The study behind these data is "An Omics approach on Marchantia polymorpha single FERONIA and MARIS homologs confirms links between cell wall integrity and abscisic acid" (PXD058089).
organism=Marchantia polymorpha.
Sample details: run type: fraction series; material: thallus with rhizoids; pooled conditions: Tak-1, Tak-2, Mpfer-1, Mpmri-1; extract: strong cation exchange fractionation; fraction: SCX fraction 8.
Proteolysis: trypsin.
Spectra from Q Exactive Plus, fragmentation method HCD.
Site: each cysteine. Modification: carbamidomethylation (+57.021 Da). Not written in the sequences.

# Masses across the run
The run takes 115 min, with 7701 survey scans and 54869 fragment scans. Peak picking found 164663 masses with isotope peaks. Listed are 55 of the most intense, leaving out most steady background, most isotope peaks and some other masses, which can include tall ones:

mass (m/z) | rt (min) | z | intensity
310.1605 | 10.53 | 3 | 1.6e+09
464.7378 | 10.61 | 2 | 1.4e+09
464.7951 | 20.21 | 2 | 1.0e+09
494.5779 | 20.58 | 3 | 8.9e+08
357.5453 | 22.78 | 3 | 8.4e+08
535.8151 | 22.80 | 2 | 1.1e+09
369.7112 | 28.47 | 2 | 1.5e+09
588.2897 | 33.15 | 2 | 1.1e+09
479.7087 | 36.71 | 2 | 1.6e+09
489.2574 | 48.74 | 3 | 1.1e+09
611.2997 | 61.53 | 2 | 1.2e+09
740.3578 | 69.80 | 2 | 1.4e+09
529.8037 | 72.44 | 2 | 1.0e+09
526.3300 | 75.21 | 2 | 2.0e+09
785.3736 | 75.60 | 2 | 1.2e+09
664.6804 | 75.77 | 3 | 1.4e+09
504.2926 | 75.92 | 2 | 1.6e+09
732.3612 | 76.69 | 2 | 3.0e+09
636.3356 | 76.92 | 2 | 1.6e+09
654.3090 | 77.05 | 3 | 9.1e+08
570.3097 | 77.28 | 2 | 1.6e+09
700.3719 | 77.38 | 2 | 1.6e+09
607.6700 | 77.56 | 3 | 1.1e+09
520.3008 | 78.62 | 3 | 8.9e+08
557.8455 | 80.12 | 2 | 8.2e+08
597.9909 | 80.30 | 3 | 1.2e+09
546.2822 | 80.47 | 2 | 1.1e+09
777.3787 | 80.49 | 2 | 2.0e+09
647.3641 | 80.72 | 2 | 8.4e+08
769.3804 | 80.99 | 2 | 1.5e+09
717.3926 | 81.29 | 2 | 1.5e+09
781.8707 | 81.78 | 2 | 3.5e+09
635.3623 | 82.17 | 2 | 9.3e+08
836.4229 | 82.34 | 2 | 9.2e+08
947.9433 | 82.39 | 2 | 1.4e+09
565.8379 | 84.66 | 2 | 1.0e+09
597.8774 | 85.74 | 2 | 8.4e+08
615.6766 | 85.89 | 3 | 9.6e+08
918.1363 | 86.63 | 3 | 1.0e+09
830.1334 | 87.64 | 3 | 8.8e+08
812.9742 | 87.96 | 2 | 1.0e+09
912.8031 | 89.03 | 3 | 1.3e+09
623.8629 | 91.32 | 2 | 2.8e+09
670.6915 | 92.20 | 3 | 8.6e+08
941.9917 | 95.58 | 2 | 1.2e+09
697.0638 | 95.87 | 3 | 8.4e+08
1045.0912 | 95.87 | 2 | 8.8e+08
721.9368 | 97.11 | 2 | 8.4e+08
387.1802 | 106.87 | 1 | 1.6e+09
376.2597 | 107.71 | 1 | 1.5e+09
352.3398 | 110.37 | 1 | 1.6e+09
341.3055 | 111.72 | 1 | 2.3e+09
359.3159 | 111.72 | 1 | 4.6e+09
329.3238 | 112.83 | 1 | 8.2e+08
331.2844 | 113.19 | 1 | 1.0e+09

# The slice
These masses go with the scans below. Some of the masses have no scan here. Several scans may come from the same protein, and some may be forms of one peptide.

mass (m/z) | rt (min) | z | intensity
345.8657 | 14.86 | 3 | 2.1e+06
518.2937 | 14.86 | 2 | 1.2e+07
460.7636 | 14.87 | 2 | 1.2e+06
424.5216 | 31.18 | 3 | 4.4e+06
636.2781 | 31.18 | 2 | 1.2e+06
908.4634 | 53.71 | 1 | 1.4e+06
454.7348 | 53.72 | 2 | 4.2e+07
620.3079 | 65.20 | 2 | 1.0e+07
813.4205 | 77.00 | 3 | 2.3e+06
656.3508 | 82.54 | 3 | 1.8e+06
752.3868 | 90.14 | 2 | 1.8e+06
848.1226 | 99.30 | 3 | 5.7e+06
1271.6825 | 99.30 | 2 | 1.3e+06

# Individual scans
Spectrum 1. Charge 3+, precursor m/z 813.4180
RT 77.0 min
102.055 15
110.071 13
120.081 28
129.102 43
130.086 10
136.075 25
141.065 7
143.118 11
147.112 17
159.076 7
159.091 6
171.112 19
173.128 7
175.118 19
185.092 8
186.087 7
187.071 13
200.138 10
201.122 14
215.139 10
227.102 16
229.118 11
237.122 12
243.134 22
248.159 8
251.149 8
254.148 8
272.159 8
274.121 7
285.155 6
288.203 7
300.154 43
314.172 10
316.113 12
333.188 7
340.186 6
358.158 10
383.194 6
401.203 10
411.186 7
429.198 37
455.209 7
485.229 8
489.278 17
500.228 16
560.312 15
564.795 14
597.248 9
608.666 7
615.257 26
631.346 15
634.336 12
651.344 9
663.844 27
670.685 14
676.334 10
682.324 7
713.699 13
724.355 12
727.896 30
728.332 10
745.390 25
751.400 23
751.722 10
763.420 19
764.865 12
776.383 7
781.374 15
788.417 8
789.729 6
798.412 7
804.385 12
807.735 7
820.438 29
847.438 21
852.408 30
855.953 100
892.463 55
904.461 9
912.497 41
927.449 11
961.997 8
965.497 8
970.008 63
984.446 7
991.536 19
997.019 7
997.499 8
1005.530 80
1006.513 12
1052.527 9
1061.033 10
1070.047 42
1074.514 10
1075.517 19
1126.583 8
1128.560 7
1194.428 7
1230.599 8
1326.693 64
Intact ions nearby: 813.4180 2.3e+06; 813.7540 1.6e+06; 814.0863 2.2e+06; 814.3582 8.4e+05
Candidates, best first:
1. ADLEADIANAKPTHVFNAAGVTGR | confident, 99%
Protein: UDP-glucose 4,6-dehydratase (AXG93_4666s1170, A0A176W4M3)
Matched peaks: y17++ at 855.953, y20++ at 1005.530, y13+ at 1326.693, y19++ at 970.008, y9+ at 892.463, b3+ at 300.154, y21++ at 1070.047, y18++ at 912.497, b4+ at 429.198, y14++ at 727.896, y16++ at 820.438, imm(F) at 120.081, y13++ at 663.844, b6+ at 615.257, y8+ at 745.390, y22+++ at 751.400, int. LE at 243.134, b16++ at 847.438, y1+ at 175.118, y15++ at 763.420, y10+ at 991.536, y5+ at 489.278, b5+ at 500.228, y6+ at 560.312, imm(E) at 102.055, b8-H2O+ at 781.374, y7+ at 631.346, int. VT at 201.122, y11++ at 564.795, imm(H) at 110.071, y21+++ at 713.699, b2+ at 187.071, int. EAD at 316.113, b14++ at 724.355, int. DL at 229.118, int. DLE at 358.158, b7+ at 728.332, int. AK at 200.138, int. LE-CO at 215.139, a4+ at 401.203, y21-H2O++ at 1061.033, int. LEA at 314.172, b17++ at 904.461, b6-H2O+ at 597.248, a3+ at 272.159, y22++ at 1126.583, parent-NH3+++ at 807.735, int. VT-CO at 173.128, b4-H2O+ at 411.186, int. AN at 186.087, a2+ at 159.076, b10+ at 984.446, y3+ at 333.188, y20-NH3++ at 997.019

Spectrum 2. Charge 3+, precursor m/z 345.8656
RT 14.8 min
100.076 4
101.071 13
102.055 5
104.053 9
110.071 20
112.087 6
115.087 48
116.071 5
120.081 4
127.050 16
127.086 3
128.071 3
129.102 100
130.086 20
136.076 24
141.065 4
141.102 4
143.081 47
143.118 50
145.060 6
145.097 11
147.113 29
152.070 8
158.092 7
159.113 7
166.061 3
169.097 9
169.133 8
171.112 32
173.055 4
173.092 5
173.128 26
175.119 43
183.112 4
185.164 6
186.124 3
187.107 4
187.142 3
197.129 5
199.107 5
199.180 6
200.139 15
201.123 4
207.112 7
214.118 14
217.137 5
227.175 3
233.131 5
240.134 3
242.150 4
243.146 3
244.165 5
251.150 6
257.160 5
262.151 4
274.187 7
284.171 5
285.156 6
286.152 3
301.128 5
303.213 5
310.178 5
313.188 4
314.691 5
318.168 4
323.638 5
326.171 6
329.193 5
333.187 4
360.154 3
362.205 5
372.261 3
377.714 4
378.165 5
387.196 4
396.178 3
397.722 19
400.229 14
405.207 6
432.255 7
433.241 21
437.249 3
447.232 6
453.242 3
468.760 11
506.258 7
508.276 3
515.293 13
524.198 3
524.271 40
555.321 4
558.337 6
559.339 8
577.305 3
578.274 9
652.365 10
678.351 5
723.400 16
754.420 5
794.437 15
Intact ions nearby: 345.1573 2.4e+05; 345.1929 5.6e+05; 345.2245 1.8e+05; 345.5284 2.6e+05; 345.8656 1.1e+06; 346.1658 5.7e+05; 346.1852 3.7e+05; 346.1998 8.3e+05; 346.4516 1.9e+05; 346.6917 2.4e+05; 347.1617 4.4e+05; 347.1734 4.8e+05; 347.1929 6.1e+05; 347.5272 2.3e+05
Candidates, best first:
1. VAAAAKP(+15.99)TYK | likely, 70%
Protein: UDP-glucose 4,6-dehydratase (AXG93_4666s1170, A0A176W4M3), if the peptide is right
Matched peaks: y1-H2O+ at 129.102, a2+ at 143.118, y4+ at 524.271, b2+ at 171.112, y1+ at 147.113, imm(Y) at 136.076, y8++ at 433.241, y1-NH3+ at 130.086, y7++ at 397.722, y6+ at 723.400, y7+ at 794.437, int. AAA at 214.118, y9++ at 468.760, y5+ at 652.365, y4-H2O+ at 506.258, int. AAAA at 285.156, int. P(+15.99)TY at 378.165, y2+ at 310.178, y6++ at 362.205, b3+ at 242.150, b4+ at 313.188, int. P(+15.99)TY-H2O at 360.154

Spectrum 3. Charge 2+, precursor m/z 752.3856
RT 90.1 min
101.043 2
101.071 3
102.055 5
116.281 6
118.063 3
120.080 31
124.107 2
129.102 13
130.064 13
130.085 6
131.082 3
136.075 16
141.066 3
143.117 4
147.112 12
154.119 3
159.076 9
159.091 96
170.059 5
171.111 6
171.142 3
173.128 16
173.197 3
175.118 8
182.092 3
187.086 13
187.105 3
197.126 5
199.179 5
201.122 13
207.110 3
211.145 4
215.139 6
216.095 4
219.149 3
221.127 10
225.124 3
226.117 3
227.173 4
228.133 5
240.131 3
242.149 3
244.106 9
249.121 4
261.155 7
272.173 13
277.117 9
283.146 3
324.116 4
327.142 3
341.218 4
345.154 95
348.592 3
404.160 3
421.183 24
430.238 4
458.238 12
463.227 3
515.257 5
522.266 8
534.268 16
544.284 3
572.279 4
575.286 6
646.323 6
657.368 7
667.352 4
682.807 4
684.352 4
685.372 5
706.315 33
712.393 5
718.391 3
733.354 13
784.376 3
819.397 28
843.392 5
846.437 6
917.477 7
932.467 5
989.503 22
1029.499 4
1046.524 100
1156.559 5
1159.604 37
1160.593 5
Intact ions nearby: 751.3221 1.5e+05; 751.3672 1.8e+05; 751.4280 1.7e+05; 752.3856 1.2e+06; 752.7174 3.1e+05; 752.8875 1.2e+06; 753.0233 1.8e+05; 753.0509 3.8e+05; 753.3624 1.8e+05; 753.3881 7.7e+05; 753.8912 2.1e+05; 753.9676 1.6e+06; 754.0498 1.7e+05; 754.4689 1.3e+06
Candidates, best first:
1. TGWIGGLLGDICNK | confident, 99%
Protein: UDP-glucose 4,6-dehydratase (AXG93_4666s1170, A0A176W4M3)
Matched peaks: y10+ at 1046.524, imm(W) at 159.091, b3+ at 345.154, y11+ at 1159.604, y6+ at 706.315, y7+ at 819.397, y3+ at 421.183, y9+ at 989.503, y4+ at 534.268, y1-H2O+ at 129.102, y1+ at 147.112, b4+ at 458.238, b2+ at 159.076, int. GW at 244.106, y2+ at 261.155, y1-NH3+ at 130.085, int. IG at 171.111, b5+ at 515.257, int. LL-CO at 199.179, int. IGG at 228.133, b7-H2O+ at 667.352, b6+ at 572.279, y10-NH3+ at 1029.499, int. IG-CO at 143.117, int. LL at 227.173, int. IGGL at 341.218, a6+ at 544.284, y3-NH3+ at 404.160, b3-H2O+ at 327.142, a2+ at 131.082, b2-H2O+ at 141.066

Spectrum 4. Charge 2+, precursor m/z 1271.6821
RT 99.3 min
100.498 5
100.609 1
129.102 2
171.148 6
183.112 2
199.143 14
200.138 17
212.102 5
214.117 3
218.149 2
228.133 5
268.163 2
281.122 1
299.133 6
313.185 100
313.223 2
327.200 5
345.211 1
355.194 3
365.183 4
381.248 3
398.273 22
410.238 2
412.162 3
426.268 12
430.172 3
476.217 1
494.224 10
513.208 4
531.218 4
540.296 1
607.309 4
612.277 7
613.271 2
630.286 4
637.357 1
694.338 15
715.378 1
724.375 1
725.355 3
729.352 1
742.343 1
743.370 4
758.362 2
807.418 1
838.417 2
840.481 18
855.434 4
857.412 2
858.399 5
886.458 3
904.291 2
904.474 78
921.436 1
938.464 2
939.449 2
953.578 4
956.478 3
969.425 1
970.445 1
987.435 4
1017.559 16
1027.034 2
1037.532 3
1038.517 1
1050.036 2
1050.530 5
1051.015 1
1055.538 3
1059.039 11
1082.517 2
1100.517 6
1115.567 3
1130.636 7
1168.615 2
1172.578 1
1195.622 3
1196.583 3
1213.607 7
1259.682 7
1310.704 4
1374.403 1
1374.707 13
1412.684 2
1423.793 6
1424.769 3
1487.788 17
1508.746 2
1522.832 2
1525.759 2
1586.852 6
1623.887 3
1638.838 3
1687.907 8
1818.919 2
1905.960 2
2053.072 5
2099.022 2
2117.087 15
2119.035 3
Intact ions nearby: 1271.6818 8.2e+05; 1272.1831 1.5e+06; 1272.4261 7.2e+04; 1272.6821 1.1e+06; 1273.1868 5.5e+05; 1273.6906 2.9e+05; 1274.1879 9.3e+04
Candidates, best first:
1. VVNIPNSMTVLDELLPISIEM(+15.99)AK | confident, 99%
Protein: UDP-glucose 4,6-dehydratase (AXG93_4666s1170, A0A176W4M3)
Matched peaks: b3+ at 313.185, y8+ at 904.474, a4+ at 398.273, y8-CH4SO+ at 840.481, y13+ at 1487.788, y2-H2O+ at 200.138, y9+ at 1017.559, y19+ at 2117.087, y6+ at 694.338, b2+ at 199.143, y12+ at 1374.707, b4+ at 426.268, y19++ at 1059.039, y4+ at 494.224, y15+ at 1687.907, y10+ at 1130.636, y11+ at 1259.682, y14+ at 1586.852, int. PNS at 299.133, a2+ at 171.148, y13-CH4SO+ at 1423.793, y19-CH4SO+ at 2053.072, int. VNI at 327.200, int. NI at 228.133, int. PN at 212.102, y19-NH3++ at 1050.530, int. PNSMT at 531.218, y12-CH4SO+ at 1310.704, y3+ at 365.183, b8+ at 855.434, int. PNSMTV at 630.286, y5+ at 607.309, b10+ at 1055.538, int. PNSM at 430.172, b10-H2O+ at 1037.532, int. VN at 214.117, b9+ at 956.478, y20++ at 1115.567, y8-H2O+ at 886.458, y19-CH4SO++ at 1027.034, y17+ at 1905.960, y19-H2O++ at 1050.036, b13+ at 1412.684, b9-H2O+ at 938.464, b9-NH3+ at 939.449, y2+ at 218.149, b14-NH3+ at 1508.746, y1-H2O+ at 129.102, y4-H2O+ at 476.217, int. PISIE at 540.296, int. PNS-H2O at 281.122, y7+ at 807.418, b6+ at 637.357, b10-NH3+ at 1038.517

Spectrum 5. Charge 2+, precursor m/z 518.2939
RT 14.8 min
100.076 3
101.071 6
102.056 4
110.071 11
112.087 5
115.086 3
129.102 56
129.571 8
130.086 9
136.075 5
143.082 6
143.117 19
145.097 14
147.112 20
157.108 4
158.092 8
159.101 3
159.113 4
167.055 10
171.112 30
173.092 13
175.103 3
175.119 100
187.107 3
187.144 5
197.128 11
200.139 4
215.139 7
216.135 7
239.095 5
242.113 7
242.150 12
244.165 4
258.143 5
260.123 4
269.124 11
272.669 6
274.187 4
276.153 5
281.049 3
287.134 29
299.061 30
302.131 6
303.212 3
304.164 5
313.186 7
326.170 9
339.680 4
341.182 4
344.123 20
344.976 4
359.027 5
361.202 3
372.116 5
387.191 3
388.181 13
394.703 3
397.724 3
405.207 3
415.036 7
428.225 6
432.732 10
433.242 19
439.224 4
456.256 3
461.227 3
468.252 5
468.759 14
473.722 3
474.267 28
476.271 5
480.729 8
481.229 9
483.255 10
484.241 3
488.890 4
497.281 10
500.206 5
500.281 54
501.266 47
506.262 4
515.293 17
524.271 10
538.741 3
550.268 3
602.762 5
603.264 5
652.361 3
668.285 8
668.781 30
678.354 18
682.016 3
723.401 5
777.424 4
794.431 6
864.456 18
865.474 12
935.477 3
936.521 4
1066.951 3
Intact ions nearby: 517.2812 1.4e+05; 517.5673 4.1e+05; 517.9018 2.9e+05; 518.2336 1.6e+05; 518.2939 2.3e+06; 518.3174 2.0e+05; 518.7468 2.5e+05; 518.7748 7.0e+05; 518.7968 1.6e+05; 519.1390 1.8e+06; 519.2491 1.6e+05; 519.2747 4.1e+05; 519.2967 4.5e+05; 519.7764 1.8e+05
Candidates, best first:
1. VAAAAKP(+15.99)TYK | possible, 50%
Protein: UDP-glucose 4,6-dehydratase (AXG93_4666s1170, A0A176W4M3), if the peptide is right
Matched peaks: y1-H2O+ at 129.102, b2+ at 171.112, y1+ at 147.112, y8++ at 433.242, a2+ at 143.117, y9++ at 468.759, y8+ at 865.474, b3+ at 242.150, y4+ at 524.271, y1-NH3+ at 130.086, b4+ at 313.186, y7+ at 794.431, imm(Y) at 136.075, y6+ at 723.401, y4-H2O+ at 506.262, y9+ at 936.521, y5+ at 652.361, y7++ at 397.724

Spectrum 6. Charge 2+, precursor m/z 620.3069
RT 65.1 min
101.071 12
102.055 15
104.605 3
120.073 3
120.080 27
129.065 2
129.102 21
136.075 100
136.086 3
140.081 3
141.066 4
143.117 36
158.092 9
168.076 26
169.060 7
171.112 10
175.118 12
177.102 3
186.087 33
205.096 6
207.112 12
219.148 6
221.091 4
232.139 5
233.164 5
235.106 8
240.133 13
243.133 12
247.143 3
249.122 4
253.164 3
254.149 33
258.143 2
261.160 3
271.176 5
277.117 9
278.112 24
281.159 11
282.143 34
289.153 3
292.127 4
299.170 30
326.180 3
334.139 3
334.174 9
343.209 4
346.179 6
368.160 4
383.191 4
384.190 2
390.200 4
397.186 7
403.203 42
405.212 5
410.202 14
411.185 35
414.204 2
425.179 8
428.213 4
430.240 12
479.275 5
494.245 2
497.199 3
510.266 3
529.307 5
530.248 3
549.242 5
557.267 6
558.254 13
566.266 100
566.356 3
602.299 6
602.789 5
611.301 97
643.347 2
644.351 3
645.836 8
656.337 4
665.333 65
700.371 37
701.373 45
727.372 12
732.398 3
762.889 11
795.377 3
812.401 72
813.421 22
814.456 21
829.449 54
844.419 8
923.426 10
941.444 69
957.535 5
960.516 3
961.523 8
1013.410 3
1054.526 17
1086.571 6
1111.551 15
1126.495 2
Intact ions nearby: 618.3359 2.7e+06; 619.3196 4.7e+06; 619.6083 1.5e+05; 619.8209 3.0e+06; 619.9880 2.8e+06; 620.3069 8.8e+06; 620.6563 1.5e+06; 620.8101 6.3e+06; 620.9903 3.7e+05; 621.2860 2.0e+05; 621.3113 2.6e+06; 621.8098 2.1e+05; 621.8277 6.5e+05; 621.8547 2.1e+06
Candidates, best first:
1. QGIEFVYGNGR | confident, 99%
Protein: UDP-glucose 4,6-dehydratase (AXG93_4666s1170, A0A176W4M3)
Matched peaks: y5+ at 566.266, imm(Y) at 136.075, parent-H2O++ at 611.301, y7+ at 812.401, y8+ at 941.444, y6+ at 665.333, y4+ at 403.203, int. GI-CO at 143.117, b4-NH3+ at 411.185, b3-NH3+ at 282.143, b2+ at 186.087, b3+ at 299.170, imm(F) at 120.080, b2-H2O+ at 168.076, y9+ at 1054.526, y10+ at 1111.551, imm(E) at 102.055, b4-H2O+ at 410.202, b5-NH3+ at 558.254, a1+ at 101.071, y1+ at 175.118, int. IE at 243.133, b3-H2O+ at 281.159, int. GI at 171.112, y8-H2O+ at 923.426, int. EF at 277.117, a2+ at 158.092, b2-NH3+ at 169.060, b5-H2O+ at 557.267, int. FV-CO at 219.148, y3+ at 346.179, y5-NH3+ at 549.242, y2+ at 232.139, a3+ at 271.176, b6-H2O+ at 656.337, int. IEF at 390.200, b4+ at 428.213, int. EF-CO at 249.122, int. YG at 221.091, y7-NH3+ at 795.377, int. FV at 247.143

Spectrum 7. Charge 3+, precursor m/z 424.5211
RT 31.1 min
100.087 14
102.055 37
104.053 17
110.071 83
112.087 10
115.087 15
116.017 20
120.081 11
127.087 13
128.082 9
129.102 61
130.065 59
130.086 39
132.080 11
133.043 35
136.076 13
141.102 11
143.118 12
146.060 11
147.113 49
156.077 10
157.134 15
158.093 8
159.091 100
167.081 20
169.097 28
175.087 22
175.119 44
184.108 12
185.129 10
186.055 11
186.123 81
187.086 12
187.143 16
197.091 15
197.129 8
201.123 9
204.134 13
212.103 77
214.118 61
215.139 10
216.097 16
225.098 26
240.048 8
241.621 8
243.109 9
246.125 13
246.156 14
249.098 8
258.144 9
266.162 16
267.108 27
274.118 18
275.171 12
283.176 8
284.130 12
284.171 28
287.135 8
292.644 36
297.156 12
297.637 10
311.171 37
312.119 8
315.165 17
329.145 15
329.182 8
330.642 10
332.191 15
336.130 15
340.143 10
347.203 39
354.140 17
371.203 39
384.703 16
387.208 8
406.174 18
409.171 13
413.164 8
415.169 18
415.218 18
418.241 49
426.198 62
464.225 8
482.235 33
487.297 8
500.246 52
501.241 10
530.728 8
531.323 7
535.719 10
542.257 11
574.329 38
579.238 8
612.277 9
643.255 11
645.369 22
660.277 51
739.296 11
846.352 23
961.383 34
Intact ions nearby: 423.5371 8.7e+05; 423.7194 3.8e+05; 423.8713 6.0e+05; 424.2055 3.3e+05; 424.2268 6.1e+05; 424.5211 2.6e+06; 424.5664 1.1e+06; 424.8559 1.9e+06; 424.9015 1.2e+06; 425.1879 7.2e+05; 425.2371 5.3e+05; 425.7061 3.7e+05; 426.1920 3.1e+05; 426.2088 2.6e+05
Candidates, best first:
1. PNVDWCESHK | confident, 99%
Protein: UDP-glucose 4,6-dehydratase (AXG93_4666s1170, A0A176W4M3)
Matched peaks: imm(W) at 159.091, imm(H) at 110.071, b2+ at 212.103, b4+ at 426.198, y1-H2O+ at 129.102, y4+ at 500.246, y5+ at 660.277, y1+ at 147.113, y3+ at 371.203, y1-NH3+ at 130.086, imm(E) at 102.055, b3+ at 311.171, imm(C(cam)) at 133.043, y7+ at 961.383, y4-H2O+ at 482.235, y2+ at 284.171, y6+ at 846.352, y6-NH3++ at 415.169, int. ESH at 354.140, y2-H2O+ at 266.162, int. NVD at 329.145, int. ESH-H2O at 336.130, b4-NH3+ at 409.171, a2+ at 184.108, y5-NH3+ at 643.255, y5++ at 330.642, b5+ at 612.277, y8++ at 530.728, y9-NH3++ at 579.238, a3+ at 283.176, y4-H2O++ at 241.621

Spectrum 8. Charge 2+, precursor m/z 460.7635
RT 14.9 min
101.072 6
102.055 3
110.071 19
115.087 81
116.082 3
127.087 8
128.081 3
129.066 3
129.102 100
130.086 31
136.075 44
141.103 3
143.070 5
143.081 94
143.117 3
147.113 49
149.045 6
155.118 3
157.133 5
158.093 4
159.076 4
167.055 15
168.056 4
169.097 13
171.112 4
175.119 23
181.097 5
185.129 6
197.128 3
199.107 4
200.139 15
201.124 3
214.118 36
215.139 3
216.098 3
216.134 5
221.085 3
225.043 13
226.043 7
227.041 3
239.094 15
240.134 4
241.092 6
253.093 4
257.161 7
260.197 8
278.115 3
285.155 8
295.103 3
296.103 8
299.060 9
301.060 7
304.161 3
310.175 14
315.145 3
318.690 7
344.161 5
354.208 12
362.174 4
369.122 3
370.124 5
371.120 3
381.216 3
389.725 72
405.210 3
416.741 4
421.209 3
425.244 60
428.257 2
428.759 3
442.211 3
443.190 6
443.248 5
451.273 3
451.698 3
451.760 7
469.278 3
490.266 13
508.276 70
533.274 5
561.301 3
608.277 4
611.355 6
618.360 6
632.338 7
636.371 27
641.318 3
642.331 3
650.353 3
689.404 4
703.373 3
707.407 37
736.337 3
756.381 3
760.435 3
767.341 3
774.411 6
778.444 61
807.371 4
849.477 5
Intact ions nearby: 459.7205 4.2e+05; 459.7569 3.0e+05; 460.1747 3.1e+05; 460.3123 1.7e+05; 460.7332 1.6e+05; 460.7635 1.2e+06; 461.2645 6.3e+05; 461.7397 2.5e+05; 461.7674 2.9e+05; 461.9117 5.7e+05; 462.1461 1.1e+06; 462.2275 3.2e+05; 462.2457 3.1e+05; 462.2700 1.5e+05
Candidates, best first:
1. AAAAKPTYK | confident, 99%
Protein: UDP-glucose 4,6-dehydratase (AXG93_4666s1170, A0A176W4M3)
Matched peaks: y1-H2O+ at 129.102, b2+ at 143.081, a2+ at 115.087, y7++ at 389.725, y4+ at 508.276, y7+ at 778.444, y8++ at 425.244, y1+ at 147.113, imm(Y) at 136.075, y6+ at 707.407, b3+ at 214.118, y1-NH3+ at 130.086, y5+ at 636.371, int. AK at 200.139, y2+ at 310.175, y4-H2O+ at 490.266, y6++ at 354.208, b4+ at 285.155, a4+ at 257.161, parent-H2O++ at 451.760, y5++ at 318.690, b8+ at 774.411, b7+ at 611.355, y5-H2O+ at 618.360, y8+ at 849.477, int. PT-H2O at 181.097, int. PT at 199.107, int. PT-CO at 171.112, y7-H2O+ at 760.435, y7-NH3++ at 381.216

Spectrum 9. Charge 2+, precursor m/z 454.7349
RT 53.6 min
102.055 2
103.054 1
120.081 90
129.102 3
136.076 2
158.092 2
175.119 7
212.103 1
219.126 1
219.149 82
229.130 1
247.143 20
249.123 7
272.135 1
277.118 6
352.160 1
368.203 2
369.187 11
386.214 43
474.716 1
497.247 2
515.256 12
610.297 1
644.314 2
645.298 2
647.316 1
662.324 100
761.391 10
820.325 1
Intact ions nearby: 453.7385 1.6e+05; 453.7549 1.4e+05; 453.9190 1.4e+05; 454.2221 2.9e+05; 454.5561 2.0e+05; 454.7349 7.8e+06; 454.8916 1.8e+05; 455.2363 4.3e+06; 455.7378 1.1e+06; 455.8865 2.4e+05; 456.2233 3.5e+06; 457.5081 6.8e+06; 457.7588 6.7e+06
Candidates, best first:
1. FVFEPNR | confident, 99%
Protein: UDP-glucose 4,6-dehydratase (AXG93_4666s1170, A0A176W4M3)
Matched peaks: y5+ at 662.324, imm(F) at 120.081, a2+ at 219.149, y3+ at 386.214, b2+ at 247.143, y4+ at 515.256, y3-NH3+ at 369.187, y6+ at 761.391, y1+ at 175.119, y4-H2O++ at 249.123, int. FE at 277.118, y4-H2O+ at 497.247, y1-NH3+ at 158.092, y5-NH3+ at 645.298, y5-H2O+ at 644.314, y3-H2O+ at 368.203, imm(E) at 102.055, y2-NH3+ at 272.135, b2-H2O+ at 229.130, int. PN at 212.103

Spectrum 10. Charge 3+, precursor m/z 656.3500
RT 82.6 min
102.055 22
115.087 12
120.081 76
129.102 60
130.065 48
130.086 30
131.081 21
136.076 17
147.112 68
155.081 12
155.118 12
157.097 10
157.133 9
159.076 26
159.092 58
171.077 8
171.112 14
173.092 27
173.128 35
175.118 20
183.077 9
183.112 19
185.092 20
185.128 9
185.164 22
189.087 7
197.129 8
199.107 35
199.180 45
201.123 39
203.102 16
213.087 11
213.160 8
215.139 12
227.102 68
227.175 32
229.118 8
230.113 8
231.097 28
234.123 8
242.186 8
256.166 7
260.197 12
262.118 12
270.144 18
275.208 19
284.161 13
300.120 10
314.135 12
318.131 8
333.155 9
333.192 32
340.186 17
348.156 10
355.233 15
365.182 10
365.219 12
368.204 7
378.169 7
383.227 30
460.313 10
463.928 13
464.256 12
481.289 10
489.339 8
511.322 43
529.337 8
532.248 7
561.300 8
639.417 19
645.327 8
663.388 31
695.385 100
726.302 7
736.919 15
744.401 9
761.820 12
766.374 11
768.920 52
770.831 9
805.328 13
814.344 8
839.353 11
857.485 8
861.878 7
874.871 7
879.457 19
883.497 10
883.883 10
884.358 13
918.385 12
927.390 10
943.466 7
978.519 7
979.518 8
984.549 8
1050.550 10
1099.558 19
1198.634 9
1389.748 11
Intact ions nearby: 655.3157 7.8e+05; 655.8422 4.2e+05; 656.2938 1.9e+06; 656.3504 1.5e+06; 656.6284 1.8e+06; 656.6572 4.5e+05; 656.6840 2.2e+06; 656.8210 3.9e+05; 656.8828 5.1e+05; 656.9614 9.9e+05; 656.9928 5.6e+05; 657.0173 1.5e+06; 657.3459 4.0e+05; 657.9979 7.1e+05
Candidates, best first:
1. LSTEFPEM(+15.99)LSIKDSLIK | probable, 90%
Protein: UDP-glucose 4,6-dehydratase (AXG93_4666s1170, A0A176W4M3)
Matched peaks: y12++ at 695.385, imm(F) at 120.081, y1+ at 147.112, y1-H2O+ at 129.102, y13++ at 768.920, b2+ at 201.123, a2+ at 173.128, y12-CH4SO++ at 663.388, y1-NH3+ at 130.086, imm(E) at 102.055, b2-H2O+ at 183.112, y13-CH4SO++ at 736.919, b3-H2O+ at 284.161, y2+ at 260.197, int. M(+15.99)LS at 348.156, y4+ at 460.313, int. STE-H2O at 300.120, int. STE at 318.131, y2-H2O+ at 242.186

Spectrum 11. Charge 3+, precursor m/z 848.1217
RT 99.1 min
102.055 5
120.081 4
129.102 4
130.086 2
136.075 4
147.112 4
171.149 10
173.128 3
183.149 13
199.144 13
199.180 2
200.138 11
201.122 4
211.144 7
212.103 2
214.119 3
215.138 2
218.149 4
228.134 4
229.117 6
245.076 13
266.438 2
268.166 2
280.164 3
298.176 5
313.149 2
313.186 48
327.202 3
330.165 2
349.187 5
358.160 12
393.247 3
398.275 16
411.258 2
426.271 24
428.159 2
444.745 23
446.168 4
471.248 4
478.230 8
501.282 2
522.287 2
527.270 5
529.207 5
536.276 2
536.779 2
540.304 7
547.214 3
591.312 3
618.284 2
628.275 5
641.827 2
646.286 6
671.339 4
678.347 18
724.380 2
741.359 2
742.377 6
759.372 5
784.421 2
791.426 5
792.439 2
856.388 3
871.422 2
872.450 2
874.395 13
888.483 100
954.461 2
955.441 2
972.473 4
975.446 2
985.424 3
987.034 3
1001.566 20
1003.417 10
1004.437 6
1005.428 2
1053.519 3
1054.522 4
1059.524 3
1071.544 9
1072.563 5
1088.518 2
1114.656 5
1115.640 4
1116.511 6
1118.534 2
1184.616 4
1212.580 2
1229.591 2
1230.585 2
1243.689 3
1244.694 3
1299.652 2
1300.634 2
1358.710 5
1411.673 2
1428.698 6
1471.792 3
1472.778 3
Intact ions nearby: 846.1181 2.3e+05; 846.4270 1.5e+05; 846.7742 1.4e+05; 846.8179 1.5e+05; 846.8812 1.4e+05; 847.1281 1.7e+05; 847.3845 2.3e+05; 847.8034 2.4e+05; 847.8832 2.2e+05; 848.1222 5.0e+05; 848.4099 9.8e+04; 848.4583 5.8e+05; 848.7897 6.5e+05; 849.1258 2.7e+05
Same neutral mass as scan 4, at another charge and at about the same time. A modification may sit on another residue here, which would move the fragments between the two sites. Shared peaks include that scan's b2+, b3+, b4+ and y2+.
Candidates, best first:
1. VVNIPNSM(+15.99)TVLDELLPISIEMAK | confident, 99%
Protein: UDP-glucose 4,6-dehydratase (AXG93_4666s1170, A0A176W4M3)
Matched peaks: y8+ at 888.483, b3+ at 313.186, b4+ at 426.271, y8++ at 444.745, y9+ at 1001.566, y6+ at 678.347, a4+ at 398.275, int. DE at 245.076, int. IP-CO at 183.149, b2+ at 199.144, int. LDE at 358.160, y2-H2O+ at 200.138, a2+ at 171.149, b10+ at 1071.544, y4+ at 478.230, int. IP at 211.144, int. PNSM(+15.99)TV at 646.286, int. LD at 229.117, b13+ at 1428.698, y12+ at 1358.710, y10+ at 1114.656, int. PIS at 298.176, y3+ at 349.187, y7+ at 791.426, imm(E) at 102.055, y2+ at 218.149, b10-NH3+ at 1054.522, y1+ at 147.112, int. PNSM(+15.99) at 446.168, y12-NH3++ at 671.339, b11+ at 1184.616, y2-NH3+ at 201.122, y1-H2O+ at 129.102, b9+ at 972.473, int. NI at 228.134, y13+ at 1471.792, b10-H2O+ at 1053.519, y11+ M+1 at 1244.694, int. PNSM(+15.99)T at 547.214, int. VNI at 327.202, int. PIS-H2O at 280.164, int. VN at 214.119, y5+ at 591.312, y11+ at 1243.689, b9-NH3+ at 955.441, int. LPIS at 411.258, b12+ at 1299.652, int. SIE at 330.165, b13-NH3+ at 1411.673, b8+ at 871.422, b9-H2O+ at 954.461, int. PN at 212.103, y1-NH3+ at 130.086, y9++ at 501.282

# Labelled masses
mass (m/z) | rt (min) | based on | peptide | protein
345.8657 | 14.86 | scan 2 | VAAAAKP(+15.99)TYK (uncertain) | UDP-glucose 4,6-dehydratase (A0A176W4M3), if the peptide is right
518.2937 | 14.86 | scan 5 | VAAAAKP(+15.99)TYK (uncertain) | UDP-glucose 4,6-dehydratase (A0A176W4M3), if the peptide is right
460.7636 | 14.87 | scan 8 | AAAAKPTYK | UDP-glucose 4,6-dehydratase (A0A176W4M3)
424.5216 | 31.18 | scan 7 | PNVDWCESHK | UDP-glucose 4,6-dehydratase (A0A176W4M3)
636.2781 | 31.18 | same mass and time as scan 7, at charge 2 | PNVDWCESHK | UDP-glucose 4,6-dehydratase (A0A176W4M3)
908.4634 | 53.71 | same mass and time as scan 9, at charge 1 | FVFEPNR | UDP-glucose 4,6-dehydratase (A0A176W4M3)
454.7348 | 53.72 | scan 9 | FVFEPNR | UDP-glucose 4,6-dehydratase (A0A176W4M3)
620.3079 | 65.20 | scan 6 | QGIEFVYGNGR | UDP-glucose 4,6-dehydratase (A0A176W4M3)
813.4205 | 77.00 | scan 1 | ADLEADIANAKPTHVFNAAGVTGR | UDP-glucose 4,6-dehydratase (A0A176W4M3)
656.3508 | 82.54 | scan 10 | LSTEFPEM(+15.99)LSIKDSLIK | UDP-glucose 4,6-dehydratase (A0A176W4M3)
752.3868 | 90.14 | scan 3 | TGWIGGLLGDICNK | UDP-glucose 4,6-dehydratase (A0A176W4M3)
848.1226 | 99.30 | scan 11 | VVNIPNSM(+15.99)TVLDELLPISIEMAK | UDP-glucose 4,6-dehydratase (A0A176W4M3)
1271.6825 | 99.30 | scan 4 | VVNIPNSMTVLDELLPISIEM(+15.99)AK | UDP-glucose 4,6-dehydratase (A0A176W4M3)

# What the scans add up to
- Scans 1, 3, 4, 6, 7, 8, 9, 10 and 11: 8 peptides of UDP-glucose 4,6-dehydratase (AXG93_4666s1170, A0A176W4M3). These scans cover residues 388-396, 403-427, 432-465, 572-594 and 654-677 of its 683 residues. Scans 2 and 5 may belong here too.